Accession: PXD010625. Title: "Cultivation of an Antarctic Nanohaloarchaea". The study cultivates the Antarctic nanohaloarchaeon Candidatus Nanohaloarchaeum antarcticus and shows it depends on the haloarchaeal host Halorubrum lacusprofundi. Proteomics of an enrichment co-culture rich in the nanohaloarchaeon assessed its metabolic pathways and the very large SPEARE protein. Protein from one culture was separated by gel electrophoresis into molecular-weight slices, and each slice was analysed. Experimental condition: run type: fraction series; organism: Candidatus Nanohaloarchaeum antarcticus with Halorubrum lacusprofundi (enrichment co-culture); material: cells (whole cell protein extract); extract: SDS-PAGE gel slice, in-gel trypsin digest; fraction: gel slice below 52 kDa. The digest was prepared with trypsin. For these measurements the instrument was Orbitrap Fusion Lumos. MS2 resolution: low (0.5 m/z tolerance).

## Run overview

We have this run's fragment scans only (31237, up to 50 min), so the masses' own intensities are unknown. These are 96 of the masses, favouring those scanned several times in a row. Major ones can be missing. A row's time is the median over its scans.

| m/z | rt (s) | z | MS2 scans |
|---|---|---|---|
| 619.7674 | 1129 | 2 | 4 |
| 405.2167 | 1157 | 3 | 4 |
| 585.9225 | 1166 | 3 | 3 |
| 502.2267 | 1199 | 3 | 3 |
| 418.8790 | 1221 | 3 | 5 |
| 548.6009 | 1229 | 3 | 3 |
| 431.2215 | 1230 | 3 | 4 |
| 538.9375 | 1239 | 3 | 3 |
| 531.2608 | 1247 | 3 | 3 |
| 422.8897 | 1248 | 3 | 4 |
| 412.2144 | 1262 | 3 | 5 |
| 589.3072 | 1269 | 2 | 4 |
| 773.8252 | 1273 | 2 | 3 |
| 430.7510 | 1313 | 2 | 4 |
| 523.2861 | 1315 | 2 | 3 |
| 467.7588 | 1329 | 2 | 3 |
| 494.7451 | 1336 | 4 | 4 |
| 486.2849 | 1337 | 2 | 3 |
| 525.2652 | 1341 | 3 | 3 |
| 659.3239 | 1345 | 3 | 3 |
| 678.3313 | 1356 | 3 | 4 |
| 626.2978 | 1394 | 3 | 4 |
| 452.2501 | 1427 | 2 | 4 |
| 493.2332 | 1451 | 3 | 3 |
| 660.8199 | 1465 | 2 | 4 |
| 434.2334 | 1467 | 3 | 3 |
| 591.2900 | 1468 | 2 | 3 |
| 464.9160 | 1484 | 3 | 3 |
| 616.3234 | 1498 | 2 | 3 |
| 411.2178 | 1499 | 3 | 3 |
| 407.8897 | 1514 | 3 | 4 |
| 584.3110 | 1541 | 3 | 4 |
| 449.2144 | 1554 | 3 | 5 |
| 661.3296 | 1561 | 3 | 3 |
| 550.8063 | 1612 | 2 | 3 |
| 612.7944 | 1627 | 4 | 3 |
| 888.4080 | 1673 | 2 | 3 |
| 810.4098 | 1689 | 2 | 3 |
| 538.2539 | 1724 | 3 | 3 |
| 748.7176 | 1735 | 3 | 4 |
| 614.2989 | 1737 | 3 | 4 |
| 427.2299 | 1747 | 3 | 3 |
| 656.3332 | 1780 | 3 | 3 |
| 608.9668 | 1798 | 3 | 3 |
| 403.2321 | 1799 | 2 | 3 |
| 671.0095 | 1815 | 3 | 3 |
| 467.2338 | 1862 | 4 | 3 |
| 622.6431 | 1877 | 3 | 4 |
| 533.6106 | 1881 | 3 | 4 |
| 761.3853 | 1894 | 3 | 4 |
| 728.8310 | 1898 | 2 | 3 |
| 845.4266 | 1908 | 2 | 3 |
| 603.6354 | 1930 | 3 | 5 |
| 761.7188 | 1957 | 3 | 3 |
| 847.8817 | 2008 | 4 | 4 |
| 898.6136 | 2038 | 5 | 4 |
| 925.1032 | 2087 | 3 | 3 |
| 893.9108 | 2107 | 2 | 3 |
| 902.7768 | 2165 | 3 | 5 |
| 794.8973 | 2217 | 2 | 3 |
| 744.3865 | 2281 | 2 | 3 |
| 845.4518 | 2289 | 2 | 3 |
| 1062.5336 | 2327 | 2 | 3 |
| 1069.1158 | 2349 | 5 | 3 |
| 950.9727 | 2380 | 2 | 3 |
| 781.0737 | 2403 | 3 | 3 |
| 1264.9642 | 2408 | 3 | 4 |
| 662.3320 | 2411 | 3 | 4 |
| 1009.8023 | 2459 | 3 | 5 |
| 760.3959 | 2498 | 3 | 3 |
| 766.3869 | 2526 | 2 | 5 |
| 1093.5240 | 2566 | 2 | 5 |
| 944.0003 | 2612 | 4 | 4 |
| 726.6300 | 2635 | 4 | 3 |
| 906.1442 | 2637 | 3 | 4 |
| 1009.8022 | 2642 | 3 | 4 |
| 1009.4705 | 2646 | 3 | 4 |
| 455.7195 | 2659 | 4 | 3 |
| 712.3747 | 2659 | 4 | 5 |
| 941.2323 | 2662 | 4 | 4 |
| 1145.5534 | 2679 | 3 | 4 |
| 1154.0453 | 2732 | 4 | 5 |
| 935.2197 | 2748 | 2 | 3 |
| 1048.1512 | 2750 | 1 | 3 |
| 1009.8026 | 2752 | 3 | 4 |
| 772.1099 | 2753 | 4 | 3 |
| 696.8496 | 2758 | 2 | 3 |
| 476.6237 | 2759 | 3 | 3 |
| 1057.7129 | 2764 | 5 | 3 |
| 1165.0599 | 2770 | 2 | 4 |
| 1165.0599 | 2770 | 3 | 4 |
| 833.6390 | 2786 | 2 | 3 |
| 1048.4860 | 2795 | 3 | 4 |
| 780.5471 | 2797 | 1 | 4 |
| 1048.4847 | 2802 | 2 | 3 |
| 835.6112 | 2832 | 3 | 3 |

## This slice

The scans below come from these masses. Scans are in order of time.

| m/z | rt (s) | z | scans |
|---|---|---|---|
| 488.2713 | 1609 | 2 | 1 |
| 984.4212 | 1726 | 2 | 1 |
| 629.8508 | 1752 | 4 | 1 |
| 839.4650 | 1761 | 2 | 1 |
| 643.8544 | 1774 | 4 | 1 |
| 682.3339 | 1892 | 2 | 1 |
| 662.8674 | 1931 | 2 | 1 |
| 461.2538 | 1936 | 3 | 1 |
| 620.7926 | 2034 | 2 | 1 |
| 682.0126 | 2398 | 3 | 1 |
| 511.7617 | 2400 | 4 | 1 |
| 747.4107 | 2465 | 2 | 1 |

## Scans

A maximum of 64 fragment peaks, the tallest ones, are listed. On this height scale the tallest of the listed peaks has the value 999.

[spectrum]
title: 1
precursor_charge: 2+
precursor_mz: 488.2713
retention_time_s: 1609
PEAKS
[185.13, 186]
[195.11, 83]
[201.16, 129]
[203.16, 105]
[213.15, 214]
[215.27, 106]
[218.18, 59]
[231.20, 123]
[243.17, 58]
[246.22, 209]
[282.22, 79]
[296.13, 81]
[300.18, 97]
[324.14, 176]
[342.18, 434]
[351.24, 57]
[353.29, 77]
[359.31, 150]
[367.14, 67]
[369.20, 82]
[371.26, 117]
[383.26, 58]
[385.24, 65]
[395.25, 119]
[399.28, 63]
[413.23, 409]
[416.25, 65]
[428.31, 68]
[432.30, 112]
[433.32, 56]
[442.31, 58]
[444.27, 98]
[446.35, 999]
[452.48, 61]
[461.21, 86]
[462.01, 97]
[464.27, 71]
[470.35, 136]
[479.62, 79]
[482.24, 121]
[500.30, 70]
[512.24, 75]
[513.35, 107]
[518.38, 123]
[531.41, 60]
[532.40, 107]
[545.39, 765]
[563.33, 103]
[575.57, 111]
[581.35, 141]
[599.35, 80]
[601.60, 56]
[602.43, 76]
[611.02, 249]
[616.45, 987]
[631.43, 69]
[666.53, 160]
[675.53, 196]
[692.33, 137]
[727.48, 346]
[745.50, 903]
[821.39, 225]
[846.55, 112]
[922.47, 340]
Peak identities: y2 246.22; y3 359.31; y4 446.35; y5 545.39; y6 616.45; y7 745.50; y8 846.55; b2 231.20; y4-H2O 428.31; b2-H2O 213.15; b3-H2O 342.18; b4-H2O 413.23; b5-H2O 512.24; b6-H2O 599.35; a2 203.16
Candidate peptides:
#1 ETEAVSLVK (very high, 99%)

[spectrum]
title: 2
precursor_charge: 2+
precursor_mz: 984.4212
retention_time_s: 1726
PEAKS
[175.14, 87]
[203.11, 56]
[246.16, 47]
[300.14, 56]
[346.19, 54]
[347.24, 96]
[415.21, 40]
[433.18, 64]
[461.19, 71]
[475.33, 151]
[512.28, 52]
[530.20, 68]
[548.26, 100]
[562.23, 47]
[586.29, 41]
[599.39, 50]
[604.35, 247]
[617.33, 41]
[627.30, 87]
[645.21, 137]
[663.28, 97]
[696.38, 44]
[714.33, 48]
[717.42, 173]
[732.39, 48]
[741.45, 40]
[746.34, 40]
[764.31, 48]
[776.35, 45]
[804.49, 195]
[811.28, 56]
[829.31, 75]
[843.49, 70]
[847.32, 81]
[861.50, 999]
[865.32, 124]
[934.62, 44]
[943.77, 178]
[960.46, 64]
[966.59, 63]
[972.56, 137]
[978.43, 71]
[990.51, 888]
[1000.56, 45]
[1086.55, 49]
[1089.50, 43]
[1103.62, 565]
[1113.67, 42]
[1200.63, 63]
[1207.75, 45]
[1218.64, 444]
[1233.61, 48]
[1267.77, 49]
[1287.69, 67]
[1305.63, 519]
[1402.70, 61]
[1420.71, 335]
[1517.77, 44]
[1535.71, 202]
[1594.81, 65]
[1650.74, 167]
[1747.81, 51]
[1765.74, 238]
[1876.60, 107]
Peak identities: y2 246.16; y3 347.24; y4 475.33; y5 604.35; y6 717.42; y7 804.49; y8 861.50; y9 990.51; y10 1103.62; y11 1218.64; y12 1305.63; y13 1420.71; y14 1535.71; y15 1650.74; y16 1765.74; b2 203.11; b4 433.18; b5 548.26; b6 663.28; b8 865.32; b9 978.43; y5-H2O 586.29; y8-H2O 843.49; y9-H2O 972.56; y10-NH3 1086.55; y11-H2O 1200.63; y12-H2O 1287.69; y13-H2O 1402.70; y14-H2O 1517.77; y16-H2O 1747.81; b3-H2O 300.14; b4-H2O 415.21; b5-H2O 530.20; b6-H2O 645.21; b7-H2O 732.39; b8-H2O 847.32; b9-H2O 960.46; b10-H2O 1089.50; b12-H2O 1233.61; y1 or a2 175.14
Candidate peptides:
#1 TTDDDDSDLEGSIEQTAR (very high, 99%)

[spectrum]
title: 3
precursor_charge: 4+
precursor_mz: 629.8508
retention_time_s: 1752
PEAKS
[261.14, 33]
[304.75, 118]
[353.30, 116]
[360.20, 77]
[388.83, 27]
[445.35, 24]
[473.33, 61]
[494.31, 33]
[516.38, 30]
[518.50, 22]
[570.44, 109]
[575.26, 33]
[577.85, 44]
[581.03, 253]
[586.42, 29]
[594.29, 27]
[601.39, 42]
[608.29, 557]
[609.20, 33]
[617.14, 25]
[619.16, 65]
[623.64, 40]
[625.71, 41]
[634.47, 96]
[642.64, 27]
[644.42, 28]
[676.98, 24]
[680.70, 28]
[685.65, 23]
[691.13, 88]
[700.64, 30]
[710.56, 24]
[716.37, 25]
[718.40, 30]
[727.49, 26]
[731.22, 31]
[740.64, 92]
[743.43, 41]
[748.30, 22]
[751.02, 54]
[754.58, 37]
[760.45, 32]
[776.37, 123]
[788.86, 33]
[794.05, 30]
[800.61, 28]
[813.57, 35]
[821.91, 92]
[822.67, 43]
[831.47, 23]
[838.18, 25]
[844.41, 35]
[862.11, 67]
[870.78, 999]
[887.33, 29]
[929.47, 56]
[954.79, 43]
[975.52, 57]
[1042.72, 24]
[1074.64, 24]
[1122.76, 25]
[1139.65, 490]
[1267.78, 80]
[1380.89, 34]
Peak identities: y4 516.38; y5 644.42; y6 743.43; y8 929.47; y9 1042.72; y10 1139.65; y10²⁺ 570.44; y11 1267.78; y11²⁺ 634.47; y12 1380.89; y12²⁺ 691.13; y13²⁺ 740.64; y14²⁺ 821.91; y15²⁺ 870.78; y15³⁺ 581.03; y17²⁺ 954.79; b4 494.31; b5 608.29; b5²⁺ 304.75; b6²⁺ 353.30; b7 776.37; b7²⁺ 388.83; b14²⁺ 794.05; b5 isotope 609.20
Candidate peptides:
#1 HVQENPAPYVIKPLGEVQNVKR at M+1 (very high, 99%)

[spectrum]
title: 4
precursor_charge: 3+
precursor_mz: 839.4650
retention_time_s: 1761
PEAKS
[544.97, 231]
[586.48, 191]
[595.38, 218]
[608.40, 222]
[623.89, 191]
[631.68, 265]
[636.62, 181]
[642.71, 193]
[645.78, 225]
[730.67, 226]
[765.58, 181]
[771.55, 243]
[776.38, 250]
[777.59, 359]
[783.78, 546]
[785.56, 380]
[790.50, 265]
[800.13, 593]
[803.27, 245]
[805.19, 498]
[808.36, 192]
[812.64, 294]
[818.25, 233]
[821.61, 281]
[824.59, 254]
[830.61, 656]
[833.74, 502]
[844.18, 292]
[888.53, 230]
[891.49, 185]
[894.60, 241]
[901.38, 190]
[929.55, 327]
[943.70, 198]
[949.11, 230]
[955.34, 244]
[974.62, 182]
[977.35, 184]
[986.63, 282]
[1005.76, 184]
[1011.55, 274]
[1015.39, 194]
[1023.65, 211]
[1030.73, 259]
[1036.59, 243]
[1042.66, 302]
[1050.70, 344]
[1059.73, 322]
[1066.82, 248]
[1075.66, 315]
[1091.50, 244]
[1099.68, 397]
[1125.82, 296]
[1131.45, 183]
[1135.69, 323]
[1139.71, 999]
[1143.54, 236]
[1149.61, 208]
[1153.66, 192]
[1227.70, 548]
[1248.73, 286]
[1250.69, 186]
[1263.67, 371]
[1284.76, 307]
Peak identities: y8 929.55; y9 1042.66; y10 1139.71; y18²⁺ 1011.55; b5 608.40; b7 776.38; b9 1036.59; b10 1135.69; b11 1248.73
Candidate peptides:
#1 HVQENPAPYVIKPLGEVQNVKR at M+1 (very high, 99%)

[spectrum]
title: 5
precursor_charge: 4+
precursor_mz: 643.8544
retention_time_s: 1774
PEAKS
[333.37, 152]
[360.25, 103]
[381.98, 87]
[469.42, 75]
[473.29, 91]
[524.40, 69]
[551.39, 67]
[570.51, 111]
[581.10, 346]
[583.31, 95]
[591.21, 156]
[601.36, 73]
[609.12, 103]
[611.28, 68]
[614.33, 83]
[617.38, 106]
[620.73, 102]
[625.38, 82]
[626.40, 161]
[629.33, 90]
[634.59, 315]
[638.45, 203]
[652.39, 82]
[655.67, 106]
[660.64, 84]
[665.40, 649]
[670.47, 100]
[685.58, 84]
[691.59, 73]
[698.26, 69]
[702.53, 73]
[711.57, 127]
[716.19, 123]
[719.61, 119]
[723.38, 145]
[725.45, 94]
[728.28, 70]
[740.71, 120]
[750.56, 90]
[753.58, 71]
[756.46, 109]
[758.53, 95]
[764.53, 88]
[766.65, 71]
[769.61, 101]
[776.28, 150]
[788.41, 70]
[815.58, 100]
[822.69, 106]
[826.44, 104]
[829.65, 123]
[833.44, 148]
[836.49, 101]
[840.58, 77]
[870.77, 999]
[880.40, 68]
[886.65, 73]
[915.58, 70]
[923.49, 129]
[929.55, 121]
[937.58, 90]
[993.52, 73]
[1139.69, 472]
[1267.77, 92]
Peak identities: y8 929.55; y10 1139.69; y10²⁺ 570.51; y11 1267.77; y11²⁺ 634.59; y13²⁺ 740.71; y15²⁺ 870.77; y15³⁺ 581.10; b4 551.39; b5 665.40; b5²⁺ 333.37; b6²⁺ 381.98; b7 833.44; b14²⁺ 822.69; b16²⁺ 915.58; y5-H2O 626.40; y6-H2O 725.45
Candidate peptides:
#1 H[Carbamidomethyl]VQENPAPYVIKPLGEVQNVKR (very low, 20%)
#2 [Carbamidomethyl]-HVQENPAPYVIKPLGEVQNVKR (very low, 10%)
#3 HVQE[Carbamidomethyl]NPAPYVIKPLGEVQNVKR (very low, 5%)
The doubt is over which residue is modified.

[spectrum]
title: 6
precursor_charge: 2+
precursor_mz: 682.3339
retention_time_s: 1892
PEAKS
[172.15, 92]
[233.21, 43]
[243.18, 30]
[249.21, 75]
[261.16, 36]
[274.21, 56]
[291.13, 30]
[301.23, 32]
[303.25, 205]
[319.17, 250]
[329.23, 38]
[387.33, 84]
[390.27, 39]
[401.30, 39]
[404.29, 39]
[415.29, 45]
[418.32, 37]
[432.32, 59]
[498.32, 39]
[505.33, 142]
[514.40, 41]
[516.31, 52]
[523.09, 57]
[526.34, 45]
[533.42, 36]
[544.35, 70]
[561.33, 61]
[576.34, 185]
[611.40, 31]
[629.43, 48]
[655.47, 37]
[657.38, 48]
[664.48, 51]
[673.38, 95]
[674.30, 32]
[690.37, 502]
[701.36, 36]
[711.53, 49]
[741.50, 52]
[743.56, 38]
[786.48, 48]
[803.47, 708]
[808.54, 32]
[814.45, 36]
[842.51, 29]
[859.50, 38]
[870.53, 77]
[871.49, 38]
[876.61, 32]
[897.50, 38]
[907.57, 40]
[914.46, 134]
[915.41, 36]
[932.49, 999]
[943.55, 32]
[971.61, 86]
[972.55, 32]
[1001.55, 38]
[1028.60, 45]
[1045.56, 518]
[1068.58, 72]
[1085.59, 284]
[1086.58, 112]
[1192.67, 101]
Peak identities: y2 303.25; y3 418.32; y4 505.33; y5 576.34; y6 690.37; y7 803.47; y8 932.49; y9 1045.56; y10 1192.67; b2 172.15; b3 319.17; b4 432.32; b5 561.33; b8 859.50; y3-NH3 401.30; y7-NH3 786.48; y8-H2O 914.46; y9-NH3 1028.60; b3-H2O 301.23; b4-NH3 415.29; b5-NH3 544.35; b6-NH3 657.38; b8-NH3 842.51; a3 291.13; a4 404.29; a5 533.42
Candidate peptides:
#1 GNFLELNASDQR (very high, 99%)

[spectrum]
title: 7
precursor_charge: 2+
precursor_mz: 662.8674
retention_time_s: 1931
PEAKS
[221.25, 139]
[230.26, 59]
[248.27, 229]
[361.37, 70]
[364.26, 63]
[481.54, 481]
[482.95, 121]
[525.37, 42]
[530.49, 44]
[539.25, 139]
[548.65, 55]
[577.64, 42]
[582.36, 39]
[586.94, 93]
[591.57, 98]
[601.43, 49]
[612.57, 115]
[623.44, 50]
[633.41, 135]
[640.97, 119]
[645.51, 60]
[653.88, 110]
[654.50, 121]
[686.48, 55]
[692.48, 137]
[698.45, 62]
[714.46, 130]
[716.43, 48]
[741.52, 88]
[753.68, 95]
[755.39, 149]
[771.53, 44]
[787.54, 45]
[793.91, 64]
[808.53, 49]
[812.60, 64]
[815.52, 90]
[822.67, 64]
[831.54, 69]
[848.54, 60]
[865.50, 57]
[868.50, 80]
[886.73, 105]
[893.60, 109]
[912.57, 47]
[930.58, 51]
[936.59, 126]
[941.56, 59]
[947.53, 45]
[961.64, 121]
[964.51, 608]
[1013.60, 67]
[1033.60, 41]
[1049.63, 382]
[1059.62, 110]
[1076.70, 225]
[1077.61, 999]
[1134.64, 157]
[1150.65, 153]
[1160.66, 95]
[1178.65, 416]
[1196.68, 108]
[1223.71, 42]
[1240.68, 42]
Peak identities: y2 248.27; y3 361.37; y6 692.48; y7 848.54; y8 961.64; y8²⁺ 481.54; y9 1076.70; y10 1223.71; y10²⁺ 612.57; b3 364.26; b5 633.41; b7 893.60; b8 964.51; b8²⁺ 482.95; b9 1077.61; b10 1178.65; y2-H2O 230.26; y7-NH3 831.54; b8-NH3 947.53; b10-H2O 1160.66; a2 221.25; a7 865.50; a8 936.59; a9 1049.63; a10 1150.65; b9-H2O or y9-NH3 1059.62; precursor-H2O²⁺ 653.88
Candidate peptides:
#1 TFDLRPYALTK (very high, 99%)

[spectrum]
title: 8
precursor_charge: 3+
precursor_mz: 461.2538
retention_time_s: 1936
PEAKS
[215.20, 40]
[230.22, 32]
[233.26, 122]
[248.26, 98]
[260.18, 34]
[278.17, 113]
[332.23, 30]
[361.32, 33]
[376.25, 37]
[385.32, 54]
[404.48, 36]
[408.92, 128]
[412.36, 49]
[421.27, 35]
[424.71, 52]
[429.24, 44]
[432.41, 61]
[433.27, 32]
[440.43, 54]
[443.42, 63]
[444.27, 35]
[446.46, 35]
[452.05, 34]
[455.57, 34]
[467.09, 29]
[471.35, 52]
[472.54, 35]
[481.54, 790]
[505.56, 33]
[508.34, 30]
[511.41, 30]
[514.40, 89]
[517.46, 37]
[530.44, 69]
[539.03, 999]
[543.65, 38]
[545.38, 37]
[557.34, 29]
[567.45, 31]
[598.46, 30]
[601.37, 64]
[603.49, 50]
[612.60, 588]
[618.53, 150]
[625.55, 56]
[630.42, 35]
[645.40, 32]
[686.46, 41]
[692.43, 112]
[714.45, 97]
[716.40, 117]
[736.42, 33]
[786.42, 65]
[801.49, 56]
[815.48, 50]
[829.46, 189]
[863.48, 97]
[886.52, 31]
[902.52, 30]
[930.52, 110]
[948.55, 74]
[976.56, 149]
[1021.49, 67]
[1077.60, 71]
Compared with scan 7, the neutral mass is about 57.02 Da heavier. Recurring here: scan 7's y2, y3, y6, y8²⁺ and y10²⁺. Moved by the same mass, divided by the ion's charge: that scan's b3 to 421.27, b8 to 1021.49, b8²⁺ to 511.41.
Peak identities: y2 248.26; y3 361.32; y4 432.41; y6 692.43; y8²⁺ 481.54; y9²⁺ 539.03; y10²⁺ 612.60; y10³⁺ 408.92; b3 421.27; b8 1021.49; b8²⁺ 511.41; b10²⁺ 618.53; y2-H2O 230.22; a2 278.17
Candidate peptides:
#1 [Carbamidomethyl]-TFDLRPYALTK (moderate, 80%)

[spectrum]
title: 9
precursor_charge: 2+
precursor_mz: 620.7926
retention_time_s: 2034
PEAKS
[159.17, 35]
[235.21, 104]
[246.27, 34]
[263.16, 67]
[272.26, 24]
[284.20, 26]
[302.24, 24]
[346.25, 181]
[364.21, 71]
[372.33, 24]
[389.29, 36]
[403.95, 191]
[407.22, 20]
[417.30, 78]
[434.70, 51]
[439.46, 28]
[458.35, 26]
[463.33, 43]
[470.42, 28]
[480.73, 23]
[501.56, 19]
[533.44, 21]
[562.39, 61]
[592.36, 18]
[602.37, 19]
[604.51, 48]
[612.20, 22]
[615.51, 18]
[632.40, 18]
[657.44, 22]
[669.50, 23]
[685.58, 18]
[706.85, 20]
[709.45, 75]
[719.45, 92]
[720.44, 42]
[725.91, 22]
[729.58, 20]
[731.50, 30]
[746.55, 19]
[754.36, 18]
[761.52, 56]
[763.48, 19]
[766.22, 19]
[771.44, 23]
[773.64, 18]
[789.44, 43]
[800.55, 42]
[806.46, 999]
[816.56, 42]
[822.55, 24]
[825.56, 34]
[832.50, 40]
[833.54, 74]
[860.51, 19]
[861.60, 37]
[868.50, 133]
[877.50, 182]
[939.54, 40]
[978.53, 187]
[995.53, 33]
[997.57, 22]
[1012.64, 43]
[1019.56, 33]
Peak identities: y2 246.27; y4 463.33; y5 562.39; y6 709.45; y7 806.46; y7²⁺ 403.95; y8 877.50; y9 978.53; b2 263.16; b3 364.21; b9 995.53; y7-NH3 789.44; b3-H2O 346.25; b4-H2O 417.30; a2 235.21; a4 407.22
Candidate peptides:
#1 DFTAPFVC[Carbamidomethyl]GAR (very high, 99%)

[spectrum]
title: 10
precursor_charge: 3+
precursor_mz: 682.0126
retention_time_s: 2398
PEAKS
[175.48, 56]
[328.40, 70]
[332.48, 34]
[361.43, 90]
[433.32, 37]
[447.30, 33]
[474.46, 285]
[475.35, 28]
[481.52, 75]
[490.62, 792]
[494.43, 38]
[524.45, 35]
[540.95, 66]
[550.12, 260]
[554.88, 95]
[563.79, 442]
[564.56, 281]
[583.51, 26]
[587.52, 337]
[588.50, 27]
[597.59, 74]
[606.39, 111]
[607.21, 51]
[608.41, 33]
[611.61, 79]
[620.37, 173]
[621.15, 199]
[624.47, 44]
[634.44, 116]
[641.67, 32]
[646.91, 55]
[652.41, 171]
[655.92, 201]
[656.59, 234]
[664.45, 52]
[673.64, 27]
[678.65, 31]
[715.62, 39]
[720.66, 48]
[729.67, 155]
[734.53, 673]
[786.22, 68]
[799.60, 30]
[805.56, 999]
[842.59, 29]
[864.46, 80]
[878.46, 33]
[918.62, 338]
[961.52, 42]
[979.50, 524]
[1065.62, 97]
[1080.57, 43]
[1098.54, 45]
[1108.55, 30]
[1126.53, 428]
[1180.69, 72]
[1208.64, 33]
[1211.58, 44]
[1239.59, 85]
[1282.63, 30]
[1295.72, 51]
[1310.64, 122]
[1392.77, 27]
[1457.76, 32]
Peak identities: y3 361.43; y4 474.46; y5 587.52; y6 734.53; y7 805.56; y8 918.62; y9 1065.62; y10 1180.69; y11 1295.72; y12 1392.77; b4 494.43; b6 652.41; b8 864.46; b9 979.50; b9²⁺ 490.62; b10 1126.53; b10²⁺ 563.79; b11 1239.59; b11²⁺ 620.37; b12 1310.64; b12²⁺ 655.92; b13 1457.76; b13²⁺ 729.67; b14²⁺ 786.22; b15²⁺ 842.59; b6-H2O 634.44; b9-H2O 961.52; b10-H2O 1108.55; b10-H2O²⁺ 554.88; b12-H2O²⁺ 646.91; y4 isotope 475.35; y5 isotope 588.50
Candidate peptides:
#1 HRAEGTPDDFLAFLIADR (very high, 99%)

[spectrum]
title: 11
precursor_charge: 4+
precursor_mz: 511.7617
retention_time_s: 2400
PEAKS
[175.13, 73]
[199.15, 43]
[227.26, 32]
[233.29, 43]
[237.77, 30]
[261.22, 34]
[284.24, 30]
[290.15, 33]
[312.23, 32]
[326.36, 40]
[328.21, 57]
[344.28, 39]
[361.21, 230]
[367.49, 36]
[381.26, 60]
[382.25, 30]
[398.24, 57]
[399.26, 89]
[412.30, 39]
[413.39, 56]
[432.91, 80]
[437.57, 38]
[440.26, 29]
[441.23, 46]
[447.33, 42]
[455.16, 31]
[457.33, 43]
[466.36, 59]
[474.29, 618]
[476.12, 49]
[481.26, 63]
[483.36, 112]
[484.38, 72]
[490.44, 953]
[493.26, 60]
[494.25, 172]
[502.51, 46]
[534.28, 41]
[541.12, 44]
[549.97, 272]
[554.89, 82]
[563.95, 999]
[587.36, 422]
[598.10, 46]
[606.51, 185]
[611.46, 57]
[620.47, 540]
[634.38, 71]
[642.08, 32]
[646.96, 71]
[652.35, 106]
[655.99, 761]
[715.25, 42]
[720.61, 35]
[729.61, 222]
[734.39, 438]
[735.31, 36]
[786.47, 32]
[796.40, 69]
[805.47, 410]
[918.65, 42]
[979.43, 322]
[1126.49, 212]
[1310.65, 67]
Same neutral mass as scan 10, at another charge and at about the same time. Shared peaks include that scan's b12²⁺, b13²⁺, y3, y4, y5, y6, y7 and y8.
Peak identities: y1 175.13; y2 290.15; y3 361.21; y4 474.29; y4²⁺ 237.77; y5 587.36; y6 734.39; y7 805.47; y8 918.65; b4 494.25; b6 652.35; b8²⁺ 432.91; b9 979.43; b9²⁺ 490.44; b10 1126.49; b10²⁺ 563.95; b11²⁺ 620.47; b12 1310.65; b12²⁺ 655.99; b13²⁺ 729.61; y4-NH3 457.33; b5-NH3 534.28; b6-H2O 634.38; b10-H2O²⁺ 554.89; y6 isotope 735.31
Candidate peptides:
#1 HRAEGTPDDFLAFLIADR (very high, 99%)

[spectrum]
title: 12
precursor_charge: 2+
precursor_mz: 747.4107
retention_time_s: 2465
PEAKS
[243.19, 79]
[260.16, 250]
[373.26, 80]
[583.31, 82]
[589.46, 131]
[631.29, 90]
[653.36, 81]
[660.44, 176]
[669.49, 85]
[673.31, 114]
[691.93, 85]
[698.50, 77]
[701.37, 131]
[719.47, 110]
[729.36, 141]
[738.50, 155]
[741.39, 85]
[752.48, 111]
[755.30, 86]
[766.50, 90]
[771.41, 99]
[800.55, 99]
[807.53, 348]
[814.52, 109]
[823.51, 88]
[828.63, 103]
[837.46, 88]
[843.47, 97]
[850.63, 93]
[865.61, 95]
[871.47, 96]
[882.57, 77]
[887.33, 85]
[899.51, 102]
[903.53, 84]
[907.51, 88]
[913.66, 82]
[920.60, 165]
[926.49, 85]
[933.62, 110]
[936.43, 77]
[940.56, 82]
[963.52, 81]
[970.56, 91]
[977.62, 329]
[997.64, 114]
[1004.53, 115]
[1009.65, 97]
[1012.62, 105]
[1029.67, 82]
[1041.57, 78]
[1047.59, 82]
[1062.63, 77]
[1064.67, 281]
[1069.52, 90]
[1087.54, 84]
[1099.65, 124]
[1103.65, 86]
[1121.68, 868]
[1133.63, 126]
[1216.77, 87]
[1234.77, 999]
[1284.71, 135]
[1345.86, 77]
Peak identities: y5 589.46; y6 660.44; y7 807.53; y8 920.60; y9 977.62; y10 1064.67; y11 1121.68; y12 1234.77; b2 260.16; b3 373.26; y8-NH3 903.53; y10-NH3 1047.59; y11-H2O 1103.65; y12-H2O 1216.77; y13-NH3 1345.86; b2-NH3 243.19; b11-H2O 1087.54; precursor-H2O²⁺ 738.50
Candidate peptides:
#1 MQLGSGLFASLITR (very high, 99%)

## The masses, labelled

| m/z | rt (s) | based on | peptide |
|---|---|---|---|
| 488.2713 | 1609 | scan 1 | ETEAVSLVK |
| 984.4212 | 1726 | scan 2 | TTDDDDSDLEGSIEQTAR |
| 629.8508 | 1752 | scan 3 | HVQENPAPYVIKPLGEVQNVKR at M+1 |
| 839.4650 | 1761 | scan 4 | HVQENPAPYVIKPLGEVQNVKR at M+1 |
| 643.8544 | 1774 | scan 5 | H[Carbamidomethyl]VQENPAPYVIKPLGEVQNVKR (only a guess) |
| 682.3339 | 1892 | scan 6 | GNFLELNASDQR |
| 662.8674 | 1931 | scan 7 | TFDLRPYALTK |
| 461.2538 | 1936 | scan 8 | [Carbamidomethyl]-TFDLRPYALTK (uncertain) |
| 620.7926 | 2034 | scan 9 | DFTAPFVC[Carbamidomethyl]GAR |
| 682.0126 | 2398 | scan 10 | HRAEGTPDDFLAFLIADR |
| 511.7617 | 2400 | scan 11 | HRAEGTPDDFLAFLIADR |
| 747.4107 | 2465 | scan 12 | MQLGSGLFASLITR |